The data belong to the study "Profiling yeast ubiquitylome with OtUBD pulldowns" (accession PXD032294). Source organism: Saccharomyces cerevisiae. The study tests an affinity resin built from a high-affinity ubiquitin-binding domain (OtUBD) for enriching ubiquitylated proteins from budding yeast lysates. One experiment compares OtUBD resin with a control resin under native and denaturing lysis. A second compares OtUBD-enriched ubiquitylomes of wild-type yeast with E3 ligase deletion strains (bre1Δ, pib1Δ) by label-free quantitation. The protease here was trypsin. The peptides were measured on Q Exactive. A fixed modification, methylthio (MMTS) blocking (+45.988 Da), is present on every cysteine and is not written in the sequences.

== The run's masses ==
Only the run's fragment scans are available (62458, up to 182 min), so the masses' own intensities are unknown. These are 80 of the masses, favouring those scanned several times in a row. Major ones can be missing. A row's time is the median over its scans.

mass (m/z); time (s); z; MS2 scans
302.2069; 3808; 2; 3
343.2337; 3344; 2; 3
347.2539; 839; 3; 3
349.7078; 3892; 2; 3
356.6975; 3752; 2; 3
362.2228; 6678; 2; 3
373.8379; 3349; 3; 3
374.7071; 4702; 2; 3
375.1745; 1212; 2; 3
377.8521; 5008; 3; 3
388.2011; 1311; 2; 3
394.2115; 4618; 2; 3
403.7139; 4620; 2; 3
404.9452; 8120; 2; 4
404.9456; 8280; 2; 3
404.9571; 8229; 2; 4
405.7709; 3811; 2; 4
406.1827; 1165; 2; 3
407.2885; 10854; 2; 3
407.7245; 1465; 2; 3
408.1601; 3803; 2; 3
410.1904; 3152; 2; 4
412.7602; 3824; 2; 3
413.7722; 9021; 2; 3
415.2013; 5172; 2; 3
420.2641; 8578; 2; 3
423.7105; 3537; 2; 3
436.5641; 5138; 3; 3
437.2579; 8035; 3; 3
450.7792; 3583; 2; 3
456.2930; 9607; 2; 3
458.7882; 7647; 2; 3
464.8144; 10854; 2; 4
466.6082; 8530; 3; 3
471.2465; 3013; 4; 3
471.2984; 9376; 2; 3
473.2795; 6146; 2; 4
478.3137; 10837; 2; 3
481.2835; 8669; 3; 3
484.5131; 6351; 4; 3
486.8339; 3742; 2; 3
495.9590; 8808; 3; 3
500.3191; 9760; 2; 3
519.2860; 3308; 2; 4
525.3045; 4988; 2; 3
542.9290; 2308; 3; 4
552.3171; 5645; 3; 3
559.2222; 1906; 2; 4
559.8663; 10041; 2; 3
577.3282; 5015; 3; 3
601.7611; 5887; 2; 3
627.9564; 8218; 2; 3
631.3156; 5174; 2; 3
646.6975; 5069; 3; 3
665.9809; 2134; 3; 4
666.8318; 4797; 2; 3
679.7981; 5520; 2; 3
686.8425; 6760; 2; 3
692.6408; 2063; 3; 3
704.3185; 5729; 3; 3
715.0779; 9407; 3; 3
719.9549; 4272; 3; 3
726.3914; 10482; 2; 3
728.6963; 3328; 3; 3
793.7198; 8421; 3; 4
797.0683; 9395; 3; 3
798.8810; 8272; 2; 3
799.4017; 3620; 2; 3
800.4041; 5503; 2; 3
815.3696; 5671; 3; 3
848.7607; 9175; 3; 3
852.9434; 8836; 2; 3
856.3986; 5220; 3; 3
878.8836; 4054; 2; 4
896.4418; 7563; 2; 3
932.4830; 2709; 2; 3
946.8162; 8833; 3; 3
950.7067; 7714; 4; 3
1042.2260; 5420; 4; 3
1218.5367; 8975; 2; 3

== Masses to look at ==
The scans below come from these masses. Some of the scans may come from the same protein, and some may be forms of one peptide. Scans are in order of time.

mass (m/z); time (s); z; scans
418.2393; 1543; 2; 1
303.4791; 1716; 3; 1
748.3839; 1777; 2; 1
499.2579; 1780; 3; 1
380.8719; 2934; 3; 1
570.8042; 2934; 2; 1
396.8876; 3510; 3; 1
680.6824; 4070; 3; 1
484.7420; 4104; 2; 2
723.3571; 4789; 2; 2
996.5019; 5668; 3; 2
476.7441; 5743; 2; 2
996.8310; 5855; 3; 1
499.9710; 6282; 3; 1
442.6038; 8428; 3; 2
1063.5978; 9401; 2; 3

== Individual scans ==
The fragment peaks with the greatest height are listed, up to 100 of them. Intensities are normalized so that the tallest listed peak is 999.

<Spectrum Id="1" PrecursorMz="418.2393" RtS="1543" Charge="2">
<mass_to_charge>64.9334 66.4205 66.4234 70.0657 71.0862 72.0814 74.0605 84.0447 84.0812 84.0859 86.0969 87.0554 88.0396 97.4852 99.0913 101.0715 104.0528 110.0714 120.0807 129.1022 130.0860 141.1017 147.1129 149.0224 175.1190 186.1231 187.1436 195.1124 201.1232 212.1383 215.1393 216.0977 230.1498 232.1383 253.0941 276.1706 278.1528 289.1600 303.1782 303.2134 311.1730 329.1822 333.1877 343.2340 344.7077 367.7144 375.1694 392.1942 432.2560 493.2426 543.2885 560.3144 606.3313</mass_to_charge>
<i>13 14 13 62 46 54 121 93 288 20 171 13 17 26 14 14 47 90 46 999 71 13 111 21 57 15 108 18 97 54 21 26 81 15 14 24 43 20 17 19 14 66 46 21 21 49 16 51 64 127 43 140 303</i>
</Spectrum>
Labelled peaks: y1 +K 147.1129 | y2 +M 278.1528 | y3 +N 392.1942 | y4 +T 493.2426 | y5 +I 606.3313 | y6(2+) +K 367.7144 | b2 +TK 230.1498 | b3 +I 343.2340 | y1-H2O 129.1022 | y1-NH3 130.0860 | y3-NH3 375.1694 | b2-H2O 212.1383 | a1 74.0605 | int. ITN-H2O 311.1730 | int. ITN 329.1822 | Imm-K-NH3 84.0812 | Imm-L/I 86.0969 | Imm-N 87.0554 | Imm-M 104.0528
Top hit: TKITNMK, very high, 99%

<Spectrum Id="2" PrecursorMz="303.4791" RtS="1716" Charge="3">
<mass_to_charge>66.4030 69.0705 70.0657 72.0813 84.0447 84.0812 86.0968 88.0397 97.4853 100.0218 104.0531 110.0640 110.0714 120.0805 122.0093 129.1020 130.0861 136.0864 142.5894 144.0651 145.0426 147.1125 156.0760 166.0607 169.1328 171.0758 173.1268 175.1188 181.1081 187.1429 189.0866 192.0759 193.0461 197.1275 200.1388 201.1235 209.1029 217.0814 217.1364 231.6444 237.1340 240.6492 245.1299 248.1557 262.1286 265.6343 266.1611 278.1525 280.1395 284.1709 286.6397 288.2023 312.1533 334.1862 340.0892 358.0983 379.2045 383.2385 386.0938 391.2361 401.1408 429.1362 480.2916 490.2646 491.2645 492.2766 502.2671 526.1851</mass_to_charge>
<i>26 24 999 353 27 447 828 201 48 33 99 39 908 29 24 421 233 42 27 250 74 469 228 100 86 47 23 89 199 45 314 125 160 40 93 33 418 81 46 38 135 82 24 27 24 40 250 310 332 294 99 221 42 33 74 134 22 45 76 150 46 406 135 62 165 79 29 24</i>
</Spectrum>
Labelled peaks: y1 +K 147.1125 | y2 +H 284.1709 | y2(2+) 142.5894 | y3 +V 383.2385 | y4 +P 480.2916 | y4(2+) 240.6492 | b2 +AH 209.1029 | b3 +A 280.1395 | b4 +C 429.1362 | b5 +P 526.1851 | y1-H2O 129.1020 | y1-NH3 130.0861 | y2-H2O 266.1611 | b3-H2O 262.1286 | a2 181.1081 | a4 401.1408 | int. PV-CO 169.1328 | int. PV 197.1275 | int. VH 237.1340 | int. PVH 334.1862 | int. HAC 358.0983 | Imm-P 70.0657 | Imm-V 72.0813 | Imm-K-NH3 84.0812 | Imm-H 110.0714
Top hit: AHACPVHK, very high, 99%

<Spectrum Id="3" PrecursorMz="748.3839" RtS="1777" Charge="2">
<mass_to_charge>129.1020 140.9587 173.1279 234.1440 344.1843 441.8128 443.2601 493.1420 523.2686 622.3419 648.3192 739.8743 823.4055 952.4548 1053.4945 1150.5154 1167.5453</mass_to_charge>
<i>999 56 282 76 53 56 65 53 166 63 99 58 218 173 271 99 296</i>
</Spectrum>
Labelled peaks: y2 +SK 234.1440 | y5 +STT 523.2686 | y6 +V 622.3419 | y8 +SN 823.4055 | y9 +E 952.4548 | y10 +T 1053.4945 | y11 +N 1167.5453 | y12(2+) +K 648.3192 | b4 443.2601 | y1-H2O 129.1020 | y11-NH3 1150.5154 | a2 173.1279 | precursor-NH3(2+) 739.8743
Top hit: SLKNTESNVSTTSK, very high, 99%

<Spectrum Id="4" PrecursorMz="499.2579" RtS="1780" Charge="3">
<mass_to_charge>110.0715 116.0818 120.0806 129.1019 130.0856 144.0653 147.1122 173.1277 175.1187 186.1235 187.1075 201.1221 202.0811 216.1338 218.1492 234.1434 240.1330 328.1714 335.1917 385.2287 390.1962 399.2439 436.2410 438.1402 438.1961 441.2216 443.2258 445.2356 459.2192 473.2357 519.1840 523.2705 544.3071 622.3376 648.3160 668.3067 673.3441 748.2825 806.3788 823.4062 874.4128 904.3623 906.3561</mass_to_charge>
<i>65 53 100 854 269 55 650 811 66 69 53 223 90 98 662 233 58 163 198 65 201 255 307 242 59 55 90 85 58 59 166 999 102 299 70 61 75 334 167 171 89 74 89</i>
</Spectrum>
The same neutral mass as scan 3, in a different charge state and at about the same time. Shared peaks include scan 3's y2, y5, y6, y8 and y12(2+).
Labelled peaks: y1 +K 147.1122 | y2 +S 234.1434 | y3 +T 335.1917 | y4 +T 436.2410 | y5 +S 523.2705 | y6 +V 622.3376 | y8 +SN 823.4062 | y12(2+) 648.3160 | b2 +SL 201.1221 | b5 +KNT 544.3071 | b6 +E 673.3441 | b8 +SN 874.4128 | y1-H2O 129.1019 | y1-NH3 130.0856 | y2-H2O 216.1338 | y8-NH3 806.3788 | b6-H2O(2+) 328.1714 | a2 173.1277 | int. VS 187.1075 | int. SN 202.0811 | int. KNTE 473.2357
Top hit: SLKNTESNVSTTSK, very high, 99%

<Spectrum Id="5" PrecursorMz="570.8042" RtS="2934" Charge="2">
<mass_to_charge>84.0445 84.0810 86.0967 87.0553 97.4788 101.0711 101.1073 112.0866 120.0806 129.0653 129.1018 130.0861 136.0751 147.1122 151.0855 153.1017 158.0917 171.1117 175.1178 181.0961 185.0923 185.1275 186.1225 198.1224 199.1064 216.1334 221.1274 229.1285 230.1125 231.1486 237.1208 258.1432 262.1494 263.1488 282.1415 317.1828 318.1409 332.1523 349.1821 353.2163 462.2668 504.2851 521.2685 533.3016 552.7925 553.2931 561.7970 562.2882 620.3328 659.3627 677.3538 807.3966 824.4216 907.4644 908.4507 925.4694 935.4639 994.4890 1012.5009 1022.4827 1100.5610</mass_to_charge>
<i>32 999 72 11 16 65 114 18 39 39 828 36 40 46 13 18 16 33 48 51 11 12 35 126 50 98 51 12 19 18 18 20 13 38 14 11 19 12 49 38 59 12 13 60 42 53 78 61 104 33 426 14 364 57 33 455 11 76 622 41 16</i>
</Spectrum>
Labelled peaks: y1 +R 175.1178 | y2 +S 262.1494 | y3 +S 349.1821 | y4 +L 462.2668 | y5 +A 533.3016 | y6 +S 620.3328 | y7 +G 677.3538 | y8 +F 824.4216 | y9 +T 925.4694 | y10 +S 1012.5009 | b2 +KS 216.1334 | b3 +T 317.1828 | b5 +FG 521.2685 | y1-NH3 158.0917 | y3-NH3 332.1523 | y8-NH3 807.3966 | y9-H2O 907.4644 | y9-NH3 908.4507 | y10-H2O 994.4890 | b2-H2O 198.1224 | b2-NH3 199.1064 | a1 101.1073 | precursor-H2O(2+) 561.7970 | precursor-NH3(2+) 562.2882 | int. AL 185.1275 | Imm-K-NH3 84.0810 | Imm-L/I 86.0967 | Imm-R-NH3 112.0866 | Imm-F 120.0806
Top hit: KSTFGSALSSR, very high, 99%

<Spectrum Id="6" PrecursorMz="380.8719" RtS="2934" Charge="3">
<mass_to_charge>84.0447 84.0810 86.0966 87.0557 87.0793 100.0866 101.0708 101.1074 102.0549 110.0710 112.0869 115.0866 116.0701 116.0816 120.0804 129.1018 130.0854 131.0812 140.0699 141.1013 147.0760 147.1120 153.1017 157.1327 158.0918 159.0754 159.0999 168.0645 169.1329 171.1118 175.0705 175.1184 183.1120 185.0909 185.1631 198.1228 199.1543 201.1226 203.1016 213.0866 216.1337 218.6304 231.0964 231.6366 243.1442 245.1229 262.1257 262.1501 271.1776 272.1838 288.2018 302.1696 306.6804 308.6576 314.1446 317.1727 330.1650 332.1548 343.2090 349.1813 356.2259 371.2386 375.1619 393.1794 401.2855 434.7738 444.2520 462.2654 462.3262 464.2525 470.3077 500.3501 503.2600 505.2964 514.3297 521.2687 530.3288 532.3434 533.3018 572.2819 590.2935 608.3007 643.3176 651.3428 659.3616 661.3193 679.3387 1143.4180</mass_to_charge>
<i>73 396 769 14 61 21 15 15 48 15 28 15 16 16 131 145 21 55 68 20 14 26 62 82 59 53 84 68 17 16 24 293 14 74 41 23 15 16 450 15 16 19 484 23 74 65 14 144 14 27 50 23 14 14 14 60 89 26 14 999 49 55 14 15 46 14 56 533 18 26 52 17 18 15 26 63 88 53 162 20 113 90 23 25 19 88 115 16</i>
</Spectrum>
Same neutral mass as scan 5, in a different charge state and at about the same time. Shared peaks include scan 5's b2, b5, y1, y2, y3, y4 and y5.
Labelled peaks: y1 +R 175.1184 | y2 +S 262.1501 | y3 +S 349.1813 | y4 +L 462.2654 | y4(2+) 231.6366 | y5 +A 533.3018 | b2 +KS 216.1337 | b4 +TF 464.2525 | b5 +G 521.2687 | b6 +S 608.3007 | b7 +A 679.3387 | y1-NH3 158.0918 | y2-NH3 245.1229 | y3-NH3 332.1548 | y4-H2O 444.2520 | b2-H2O 198.1228 | b5-H2O 503.2600 | b6-H2O 590.2935 | a1 101.1074 | a7 651.3428 | int. SA-CO 131.0812 | int. SS-CO 147.0760 | int. SA 159.0754 | int. SS 175.0705 | int. LS-H2O 183.1120 | int. LS 201.1226 | Imm-K-NH3 84.0810 | Imm-L/I 86.0966 | Imm-R-NH3 112.0869 | Imm-F 120.0804
Top hit: KSTFGSALSSR, very high, 99%

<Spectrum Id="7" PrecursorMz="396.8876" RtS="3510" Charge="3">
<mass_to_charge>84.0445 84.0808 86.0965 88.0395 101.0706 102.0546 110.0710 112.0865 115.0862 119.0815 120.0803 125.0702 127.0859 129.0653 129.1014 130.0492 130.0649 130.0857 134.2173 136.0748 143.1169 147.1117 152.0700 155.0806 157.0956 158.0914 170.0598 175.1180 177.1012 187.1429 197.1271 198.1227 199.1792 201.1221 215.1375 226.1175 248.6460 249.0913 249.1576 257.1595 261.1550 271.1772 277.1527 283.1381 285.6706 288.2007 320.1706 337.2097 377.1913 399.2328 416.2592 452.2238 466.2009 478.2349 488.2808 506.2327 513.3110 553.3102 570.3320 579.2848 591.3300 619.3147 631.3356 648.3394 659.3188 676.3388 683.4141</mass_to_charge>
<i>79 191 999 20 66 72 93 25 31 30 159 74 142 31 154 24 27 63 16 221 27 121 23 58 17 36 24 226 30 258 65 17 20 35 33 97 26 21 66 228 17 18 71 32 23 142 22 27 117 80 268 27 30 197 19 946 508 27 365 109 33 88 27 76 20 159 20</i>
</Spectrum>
Labelled peaks: y1 +R 175.1180 | y2 +I 288.2007 | y3 +Q 416.2592 | y4 +P 513.3110 | y4(2+) 257.1595 | y5 +G 570.3320 | y5(2+) 285.6706 | y6 +L 683.4141 | b2 +RY 320.1706 | b3 +G 377.1913 | b4 +E 506.2327 | b5 +L 619.3147 | b6 +G 676.3388 | y1-NH3 158.0914 | y2-NH3 271.1772 | y3-NH3 399.2328 | y4-NH3(2+) 248.6460 | y5-NH3 553.3102 | a4 478.2349 | a6 648.3394 | int. GP-CO 127.0859 | int. GP 155.0806 | int. PQ-CO 198.1227 | int. PQ 226.1175 | int. GPQ 283.1381 | Imm-E-H2O 84.0445 | Imm-L/I 86.0965 | Imm-Q 101.0706 | Imm-E 102.0546 | Imm-R-NH3 112.0865 | Imm-Y 136.0748
Top hit: RYGELGPQIR, very high, 99%

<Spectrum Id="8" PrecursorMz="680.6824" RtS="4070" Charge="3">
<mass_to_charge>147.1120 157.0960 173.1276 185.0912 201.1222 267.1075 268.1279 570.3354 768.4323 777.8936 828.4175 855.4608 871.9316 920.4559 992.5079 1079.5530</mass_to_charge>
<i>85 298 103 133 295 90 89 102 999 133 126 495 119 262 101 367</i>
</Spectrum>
Labelled peaks: y5 570.3354 | y7 +PT 768.4323 | y8 +S 855.4608 | y10 +SH 1079.5530 | y15(2+) 777.8936 | y16(2+) +T 828.4175 | y17(2+) +S 871.9316 | y18(2+) +P 920.4559 | b2 +IS 201.1222 | a2 173.1276 | int. SP-CO 157.0960 | int. SP 185.0912
Top hit: ISPSTSSTSISHSPTPANLR, high, 90%

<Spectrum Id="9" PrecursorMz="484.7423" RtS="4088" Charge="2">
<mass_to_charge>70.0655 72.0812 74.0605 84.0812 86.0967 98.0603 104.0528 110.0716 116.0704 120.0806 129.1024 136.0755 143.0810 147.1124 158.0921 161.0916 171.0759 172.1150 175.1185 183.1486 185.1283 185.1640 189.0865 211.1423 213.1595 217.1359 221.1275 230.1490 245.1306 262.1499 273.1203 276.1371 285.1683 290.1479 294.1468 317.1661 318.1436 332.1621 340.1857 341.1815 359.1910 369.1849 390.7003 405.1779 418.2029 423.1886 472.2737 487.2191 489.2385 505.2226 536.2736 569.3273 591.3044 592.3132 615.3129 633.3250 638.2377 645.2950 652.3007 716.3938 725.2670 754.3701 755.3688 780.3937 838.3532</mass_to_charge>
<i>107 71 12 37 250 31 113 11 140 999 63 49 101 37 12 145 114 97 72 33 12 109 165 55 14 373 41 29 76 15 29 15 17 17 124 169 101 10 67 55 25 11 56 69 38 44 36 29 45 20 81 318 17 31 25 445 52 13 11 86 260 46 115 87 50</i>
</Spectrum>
Labelled peaks: y1 +K 147.1124 | y2 +M(+15.99) 294.1468 | y3 +E 423.1886 | y4 +L 536.2736 | y5 +P 633.3250 | y5(2+) 317.1661 | y6 +F 780.3937 | y6(2+) 390.7003 | b2 +ST 189.0865 | y1-H2O 129.1024 | y2-CH4SO 230.1490 | y2-H2O 276.1371 | y3-CH4SO 359.1910 | y3-H2O 405.1779 | y4-CH4SO 472.2737 | y5-CH4SO 569.3273 | y5-H2O 615.3129 | y5-CH4SO(2+) 285.1683 | y6-CH4SO 716.3938 | b2-H2O 171.0759 | b3-H2O 318.1436 | a2 161.0916 | int. PL-CO 183.1486 | int. PL 211.1423 | int. PLE 340.1857 | int. PLEM(+15.99) 487.2191 | Imm-P 70.0655 | Imm-T 74.0605 | Imm-K-NH3 84.0812 | Imm-L/I 86.0967 | Imm-M 104.0528 | Imm-F 120.0806
Top hit: STFPLEM(+15.99)K, very high, 99%

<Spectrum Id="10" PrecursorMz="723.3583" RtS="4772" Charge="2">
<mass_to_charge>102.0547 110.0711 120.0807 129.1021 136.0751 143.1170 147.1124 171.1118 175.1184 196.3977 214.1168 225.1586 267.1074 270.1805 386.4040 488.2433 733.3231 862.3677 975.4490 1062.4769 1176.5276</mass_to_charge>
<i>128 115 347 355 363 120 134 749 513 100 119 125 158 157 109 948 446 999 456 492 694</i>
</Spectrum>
Labelled peaks: y1 +R 175.1184 | y4 +PSQ(+0.98) 488.2433 | y6 +NM 733.3231 | y7 +E 862.3677 | y8 +L 975.4490 | y9 +S 1062.4769 | y10 +N 1176.5276 | b2 +VA 171.1118 | b3 +V 270.1805 | a2 143.1170 | int. VN 214.1168 | Imm-E 102.0547
Top hit: VAVNSLENMPSQ(+0.98)R, high, 95%

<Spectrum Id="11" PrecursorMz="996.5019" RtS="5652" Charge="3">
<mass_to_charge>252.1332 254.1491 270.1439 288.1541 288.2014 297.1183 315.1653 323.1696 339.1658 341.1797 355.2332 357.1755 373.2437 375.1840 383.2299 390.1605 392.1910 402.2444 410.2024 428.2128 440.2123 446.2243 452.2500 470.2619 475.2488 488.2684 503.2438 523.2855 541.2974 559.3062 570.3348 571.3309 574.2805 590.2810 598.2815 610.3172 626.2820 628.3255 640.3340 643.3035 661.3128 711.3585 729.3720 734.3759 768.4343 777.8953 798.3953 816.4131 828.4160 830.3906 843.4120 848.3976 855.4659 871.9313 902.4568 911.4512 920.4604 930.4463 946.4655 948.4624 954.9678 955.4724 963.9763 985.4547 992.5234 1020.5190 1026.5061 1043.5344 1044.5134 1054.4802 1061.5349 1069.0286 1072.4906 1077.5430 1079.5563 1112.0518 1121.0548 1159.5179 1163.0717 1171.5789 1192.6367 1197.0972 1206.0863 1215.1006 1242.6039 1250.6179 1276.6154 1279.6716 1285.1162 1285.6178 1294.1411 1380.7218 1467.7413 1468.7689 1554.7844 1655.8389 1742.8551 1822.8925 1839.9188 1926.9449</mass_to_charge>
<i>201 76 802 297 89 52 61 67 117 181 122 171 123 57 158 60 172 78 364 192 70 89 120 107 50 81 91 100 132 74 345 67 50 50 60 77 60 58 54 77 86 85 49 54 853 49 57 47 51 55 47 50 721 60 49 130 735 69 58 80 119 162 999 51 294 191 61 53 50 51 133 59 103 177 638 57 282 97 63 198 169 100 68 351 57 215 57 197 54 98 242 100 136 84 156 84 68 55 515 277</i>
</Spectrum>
Against scan 8, the neutral mass is about 947.46 Da heavier. Recurring here: that scan's y5, y7, y8, y10, y15(2+), y16(2+), y17(2+) and y18(2+).
Labelled peaks: y2 +LR 288.2014 | y3 +N 402.2444 | y5 +PA 570.3348 | y7 +PT 768.4343 | y8 +S 855.4659 | y9 +H 992.5234 | y10 +S 1079.5563 | y11 +I 1192.6367 | y12 +S 1279.6716 | y12(2+) 640.3340 | y13 +T 1380.7218 | y14 +S 1467.7413 | y14(2+) 734.3759 | y15 +S 1554.7844 | y15(2+) 777.8953 | y16 +T 1655.8389 | y16(2+) 828.4160 | y17 +S 1742.8551 | y17(2+) 871.9313 | y18 +P 1839.9188 | y18(2+) 920.4604 | y19 +S 1926.9449 | y19(2+) 963.9763 | y20(2+) +I 1020.5190 | y21(2+) +N 1077.5430 | y22(2+) +S 1121.0548 | y23(2+) +T 1171.5789 | y24(2+) +S 1215.1006 | y25(2+) +A 1250.6179 | y26(2+) +S 1294.1411 | b3 +LSS 288.1541 | b5 +LS 488.2684 | b6 +A 559.3062 | b10 948.4624 | b11 +I 1061.5349 | y18-NH3 1822.8925 | y18-H2O(2+) 911.4512 | y19-H2O(2+) 954.9678 | y19-NH3(2+) 955.4724 | y21-NH3(2+) 1069.0286 | y22-H2O(2+) 1112.0518 | y23-NH3(2+) 1163.0717 | y24-H2O(2+) 1206.0863 | y26-NH3(2+) 1285.6178 | b3-H2O 270.1439 | b4-H2O 383.2299 | b5-H2O 470.2619 | b6-H2O 541.2974 | b7-H2O 628.3255 | b8-H2O 729.3720 | b9-H2O 816.4131 | b10-H2O 930.4463 | b11-H2O 1043.5344 | b11-NH3 1044.5134 | b27-NH3(2+) 1285.1162 | int. SNI 315.1653 | int. SSLS 375.1840 | int. STSN 390.1605
Top hit: LSSLSASTSNISPSTSSTSISHSPTPANLR, very high, 99%

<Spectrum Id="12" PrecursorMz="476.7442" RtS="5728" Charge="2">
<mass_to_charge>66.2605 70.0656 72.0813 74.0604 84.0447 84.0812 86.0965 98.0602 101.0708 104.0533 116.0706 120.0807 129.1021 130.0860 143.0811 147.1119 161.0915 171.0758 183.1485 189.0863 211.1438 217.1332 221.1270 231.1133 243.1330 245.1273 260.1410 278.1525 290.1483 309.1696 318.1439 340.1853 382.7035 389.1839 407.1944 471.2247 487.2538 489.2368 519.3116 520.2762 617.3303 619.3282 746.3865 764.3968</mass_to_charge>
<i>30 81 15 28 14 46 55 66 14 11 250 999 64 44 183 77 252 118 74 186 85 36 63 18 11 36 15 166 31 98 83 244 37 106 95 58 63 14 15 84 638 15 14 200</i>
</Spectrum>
Compared with scan 9, the neutral mass is about 16.00 Da lighter. The peaks in common include that scan's b2 and y1. Moved by the same mass, divided by the ion's charge: that scan's y2 to 278.1525, y3 to 407.1944, y4 to 520.2762, y5 to 617.3303, y5(2+) to 309.1696.
Labelled peaks: y1 +K 147.1119 | y2 +M 278.1525 | y3 +E 407.1944 | y4 +L 520.2762 | y5 +P 617.3303 | y5(2+) 309.1696 | y6 +F 764.3968 | y6(2+) 382.7035 | b2 +ST 189.0863 | y1-H2O 129.1021 | y1-NH3 130.0860 | y2-H2O 260.1410 | y3-H2O 389.1839 | y6-H2O 746.3865 | b2-H2O 171.0758 | b3-H2O 318.1439 | a2 161.0915 | int. PL-CO 183.1485 | int. PL 211.1438 | int. FP-CO 217.1332 | int. LE 243.1330 | int. FP 245.1273 | int. PLE 340.1853 | int. PLEM 471.2247 | int. FPLE 487.2538 | Imm-P 70.0656 | Imm-T 74.0604 | Imm-E-H2O 84.0447 | Imm-K-NH3 84.0812 | Imm-L/I 86.0965 | Imm-M 104.0533 | Imm-F 120.0807
Top hit: STFPLEMK, very high, 99%

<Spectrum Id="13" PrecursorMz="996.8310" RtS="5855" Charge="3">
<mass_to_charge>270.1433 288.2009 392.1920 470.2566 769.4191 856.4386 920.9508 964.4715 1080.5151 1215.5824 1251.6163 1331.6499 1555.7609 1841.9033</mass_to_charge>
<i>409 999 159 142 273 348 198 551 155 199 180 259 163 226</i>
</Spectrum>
Against scan 11, the neutral mass is about 0.99 Da heavier. The peaks in common include scan 11's y2. Shifted by that mass, divided by the ion's charge: scan 11's y7 to 769.4191, y8 to 856.4386, y15 to 1555.7609, y18(2+) to 920.9508, y19(2+) to 964.4715.
Labelled peaks: y2 +LR 288.2009 | y7 769.4191 | y8 +S 856.4386 | y15 1555.7609 | y18(2+) +PST 920.9508 | y19(2+) +S 964.4715 | y24(2+) 1215.5824 | b3-H2O 270.1433 | b5-H2O 470.2566
Top hit: LSSLSASTSNISPSTSSTSISHSPTPAN(+0.98)LR, low, 60%

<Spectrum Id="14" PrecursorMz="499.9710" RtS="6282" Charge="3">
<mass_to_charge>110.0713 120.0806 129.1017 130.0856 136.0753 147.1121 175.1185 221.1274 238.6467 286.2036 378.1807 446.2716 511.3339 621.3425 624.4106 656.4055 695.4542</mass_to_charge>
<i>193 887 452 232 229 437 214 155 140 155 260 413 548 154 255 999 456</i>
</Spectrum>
Labelled peaks: y1 +R 175.1185 | y4 +AVT 446.2716 | y6 +PI 656.4055 | b4 511.3339 | b6 +LA 695.4542
Top hit: RLLQLAM(+15.99)PIAVTR, very high, 99%

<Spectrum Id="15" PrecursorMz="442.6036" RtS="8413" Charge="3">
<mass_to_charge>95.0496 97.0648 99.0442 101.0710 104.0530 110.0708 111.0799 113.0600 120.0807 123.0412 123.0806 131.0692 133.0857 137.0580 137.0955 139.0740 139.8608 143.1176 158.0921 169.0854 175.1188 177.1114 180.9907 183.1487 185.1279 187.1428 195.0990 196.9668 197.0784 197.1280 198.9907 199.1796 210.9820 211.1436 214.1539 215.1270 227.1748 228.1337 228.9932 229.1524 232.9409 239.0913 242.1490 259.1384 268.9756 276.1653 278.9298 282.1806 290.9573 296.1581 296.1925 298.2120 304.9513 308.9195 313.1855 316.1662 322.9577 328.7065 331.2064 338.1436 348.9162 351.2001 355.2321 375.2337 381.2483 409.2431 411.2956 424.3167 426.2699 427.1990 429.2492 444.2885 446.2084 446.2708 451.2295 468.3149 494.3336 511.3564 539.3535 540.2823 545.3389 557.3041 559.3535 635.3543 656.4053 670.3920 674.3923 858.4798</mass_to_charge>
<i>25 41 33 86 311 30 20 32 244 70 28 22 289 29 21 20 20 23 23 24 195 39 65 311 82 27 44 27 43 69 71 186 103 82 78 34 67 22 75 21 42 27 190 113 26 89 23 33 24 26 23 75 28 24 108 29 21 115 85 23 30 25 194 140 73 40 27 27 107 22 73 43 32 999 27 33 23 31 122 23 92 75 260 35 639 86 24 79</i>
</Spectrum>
Compared with scan 14, this peptide measures about 172.10 Da lighter. The peaks in common include that scan's y1, y4 and y6.
Labelled peaks: y1 +R 175.1188 | y2 +T 276.1653 | y3 +V 375.2337 | y4 +A 446.2708 | y5 +I 559.3535 | y6 +P 656.4053 | y6(2+) 328.7065 | y8 +AM 858.4798 | b2 +LL 227.1748 | b3 +Q 355.2321 | b4 +L 468.3149 | b5 +A 539.3535 | b6 +M 670.3920 | y1-NH3 158.0921 | y2-NH3 259.1384 | y4-NH3(2+) 215.1270 | a2 199.1796 | a5 511.3564 | int. PI-CO 183.1487 | int. LA 185.1279 | int. PI 211.1436 | int. LQ-CO 214.1539 | int. LQ 242.1490 | int. PIA 282.1806 | int. QLA 313.1855 | int. LAM 316.1662 | int. PIAV 381.2483 | int. LQLA 426.2699 | Imm-Q 101.0710 | Imm-M 104.0530
Top hit: LLQLAMPIAVTR, very high, 99%

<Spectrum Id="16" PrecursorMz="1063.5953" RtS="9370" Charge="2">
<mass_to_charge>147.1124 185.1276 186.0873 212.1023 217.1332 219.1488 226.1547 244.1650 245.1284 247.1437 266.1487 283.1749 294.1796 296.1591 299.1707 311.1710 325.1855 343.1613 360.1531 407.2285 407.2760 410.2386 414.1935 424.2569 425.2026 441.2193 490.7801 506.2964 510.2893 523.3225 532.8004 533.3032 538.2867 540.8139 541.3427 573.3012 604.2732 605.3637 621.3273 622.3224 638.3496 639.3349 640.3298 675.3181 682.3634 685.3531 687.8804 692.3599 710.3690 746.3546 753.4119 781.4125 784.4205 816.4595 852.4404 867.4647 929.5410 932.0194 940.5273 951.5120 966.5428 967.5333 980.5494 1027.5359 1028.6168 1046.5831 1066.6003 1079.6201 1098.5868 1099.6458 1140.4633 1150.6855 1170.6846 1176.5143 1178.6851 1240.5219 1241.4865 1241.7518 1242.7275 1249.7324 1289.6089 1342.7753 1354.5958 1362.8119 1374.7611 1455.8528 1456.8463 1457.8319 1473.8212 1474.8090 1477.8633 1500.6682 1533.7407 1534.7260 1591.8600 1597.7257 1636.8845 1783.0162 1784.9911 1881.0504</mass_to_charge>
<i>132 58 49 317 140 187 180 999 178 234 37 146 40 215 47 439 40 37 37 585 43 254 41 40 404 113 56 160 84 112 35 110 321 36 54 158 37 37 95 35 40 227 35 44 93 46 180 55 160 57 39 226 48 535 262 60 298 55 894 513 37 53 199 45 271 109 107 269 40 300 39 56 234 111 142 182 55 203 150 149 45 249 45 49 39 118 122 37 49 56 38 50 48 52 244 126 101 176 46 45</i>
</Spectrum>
Labelled peaks: y1 +K 147.1124 | y2 +P 244.1650 | y3 +Y 407.2285 | y4 +V 506.2964 | y5 +V 605.3637 | y7 +PN 816.4595 | y8 +L 929.5410 | y9 +V 1028.6168 | y10 +A 1099.6458 | y11 +A 1170.6846 | y13 +TA 1342.7753 | y14 +L 1455.8528 | y18(2+) 940.5273 | b2 +VF 247.1437 | b7 784.4205 | b10 +TAA 1027.5359 | b11 +A 1098.5868 | y2-H2O 226.1547 | y18-NH3(2+) 932.0194 | b8-H2O 867.4647 | a2 219.1488 | int. PPT 296.1591 | int. PNV 311.1710 | int. LPN 325.1855 | int. PNVV 410.2386 | int. VLPN 424.2569 | int. PPTE 425.2026 | int. PPTEL 538.2867 | int. PNVVY 573.3012 | int. PPTELT 639.3349 | y14+i 1456.8463
Top hit: VFPPTELTAAAVLPNVVYPK, very high, 99%

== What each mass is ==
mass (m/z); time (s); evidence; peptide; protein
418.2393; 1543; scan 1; TKITNMK; LDB19
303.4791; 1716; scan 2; AHACPVHK; LDB19
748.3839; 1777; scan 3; SLKNTESNVSTTSK; LDB19
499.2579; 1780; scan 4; SLKNTESNVSTTSK; LDB19
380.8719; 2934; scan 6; KSTFGSALSSR; LDB19
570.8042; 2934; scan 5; KSTFGSALSSR; LDB19
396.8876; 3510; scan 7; RYGELGPQIR; LDB19
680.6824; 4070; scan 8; ISPSTSSTSISHSPTPANLR; LDB19
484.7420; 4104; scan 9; STFPLEM(+15.99)K; LDB19
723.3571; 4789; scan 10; VAVNSLENMPSQ(+0.98)R; LDB19
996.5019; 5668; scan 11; LSSLSASTSNISPSTSSTSISHSPTPANLR; LDB19
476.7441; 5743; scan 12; STFPLEMK; LDB19
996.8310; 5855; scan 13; LSSLSASTSNISPSTSSTSISHSPTPAN(+0.98)LR (uncertain); LDB19, if the peptide is right
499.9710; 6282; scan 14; RLLQLAM(+15.99)PIAVTR; LDB19
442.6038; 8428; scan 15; LLQLAMPIAVTR; LDB19
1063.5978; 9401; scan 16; VFPPTELTAAAVLPNVVYPK; LDB19

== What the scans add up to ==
- Scans 1, 2, 3, 4, 5, 6, 7, 8, 9, 10, 11, 12, 14, 15 and 16: 12 peptides of Protein LDB19 (LDB19, Q12502). These scans cover residues 73-86, 91-131, 173-179, 256-268, 281-308, 336-343 and 370-392 of its 818 residues. Scan 13 may belong here too.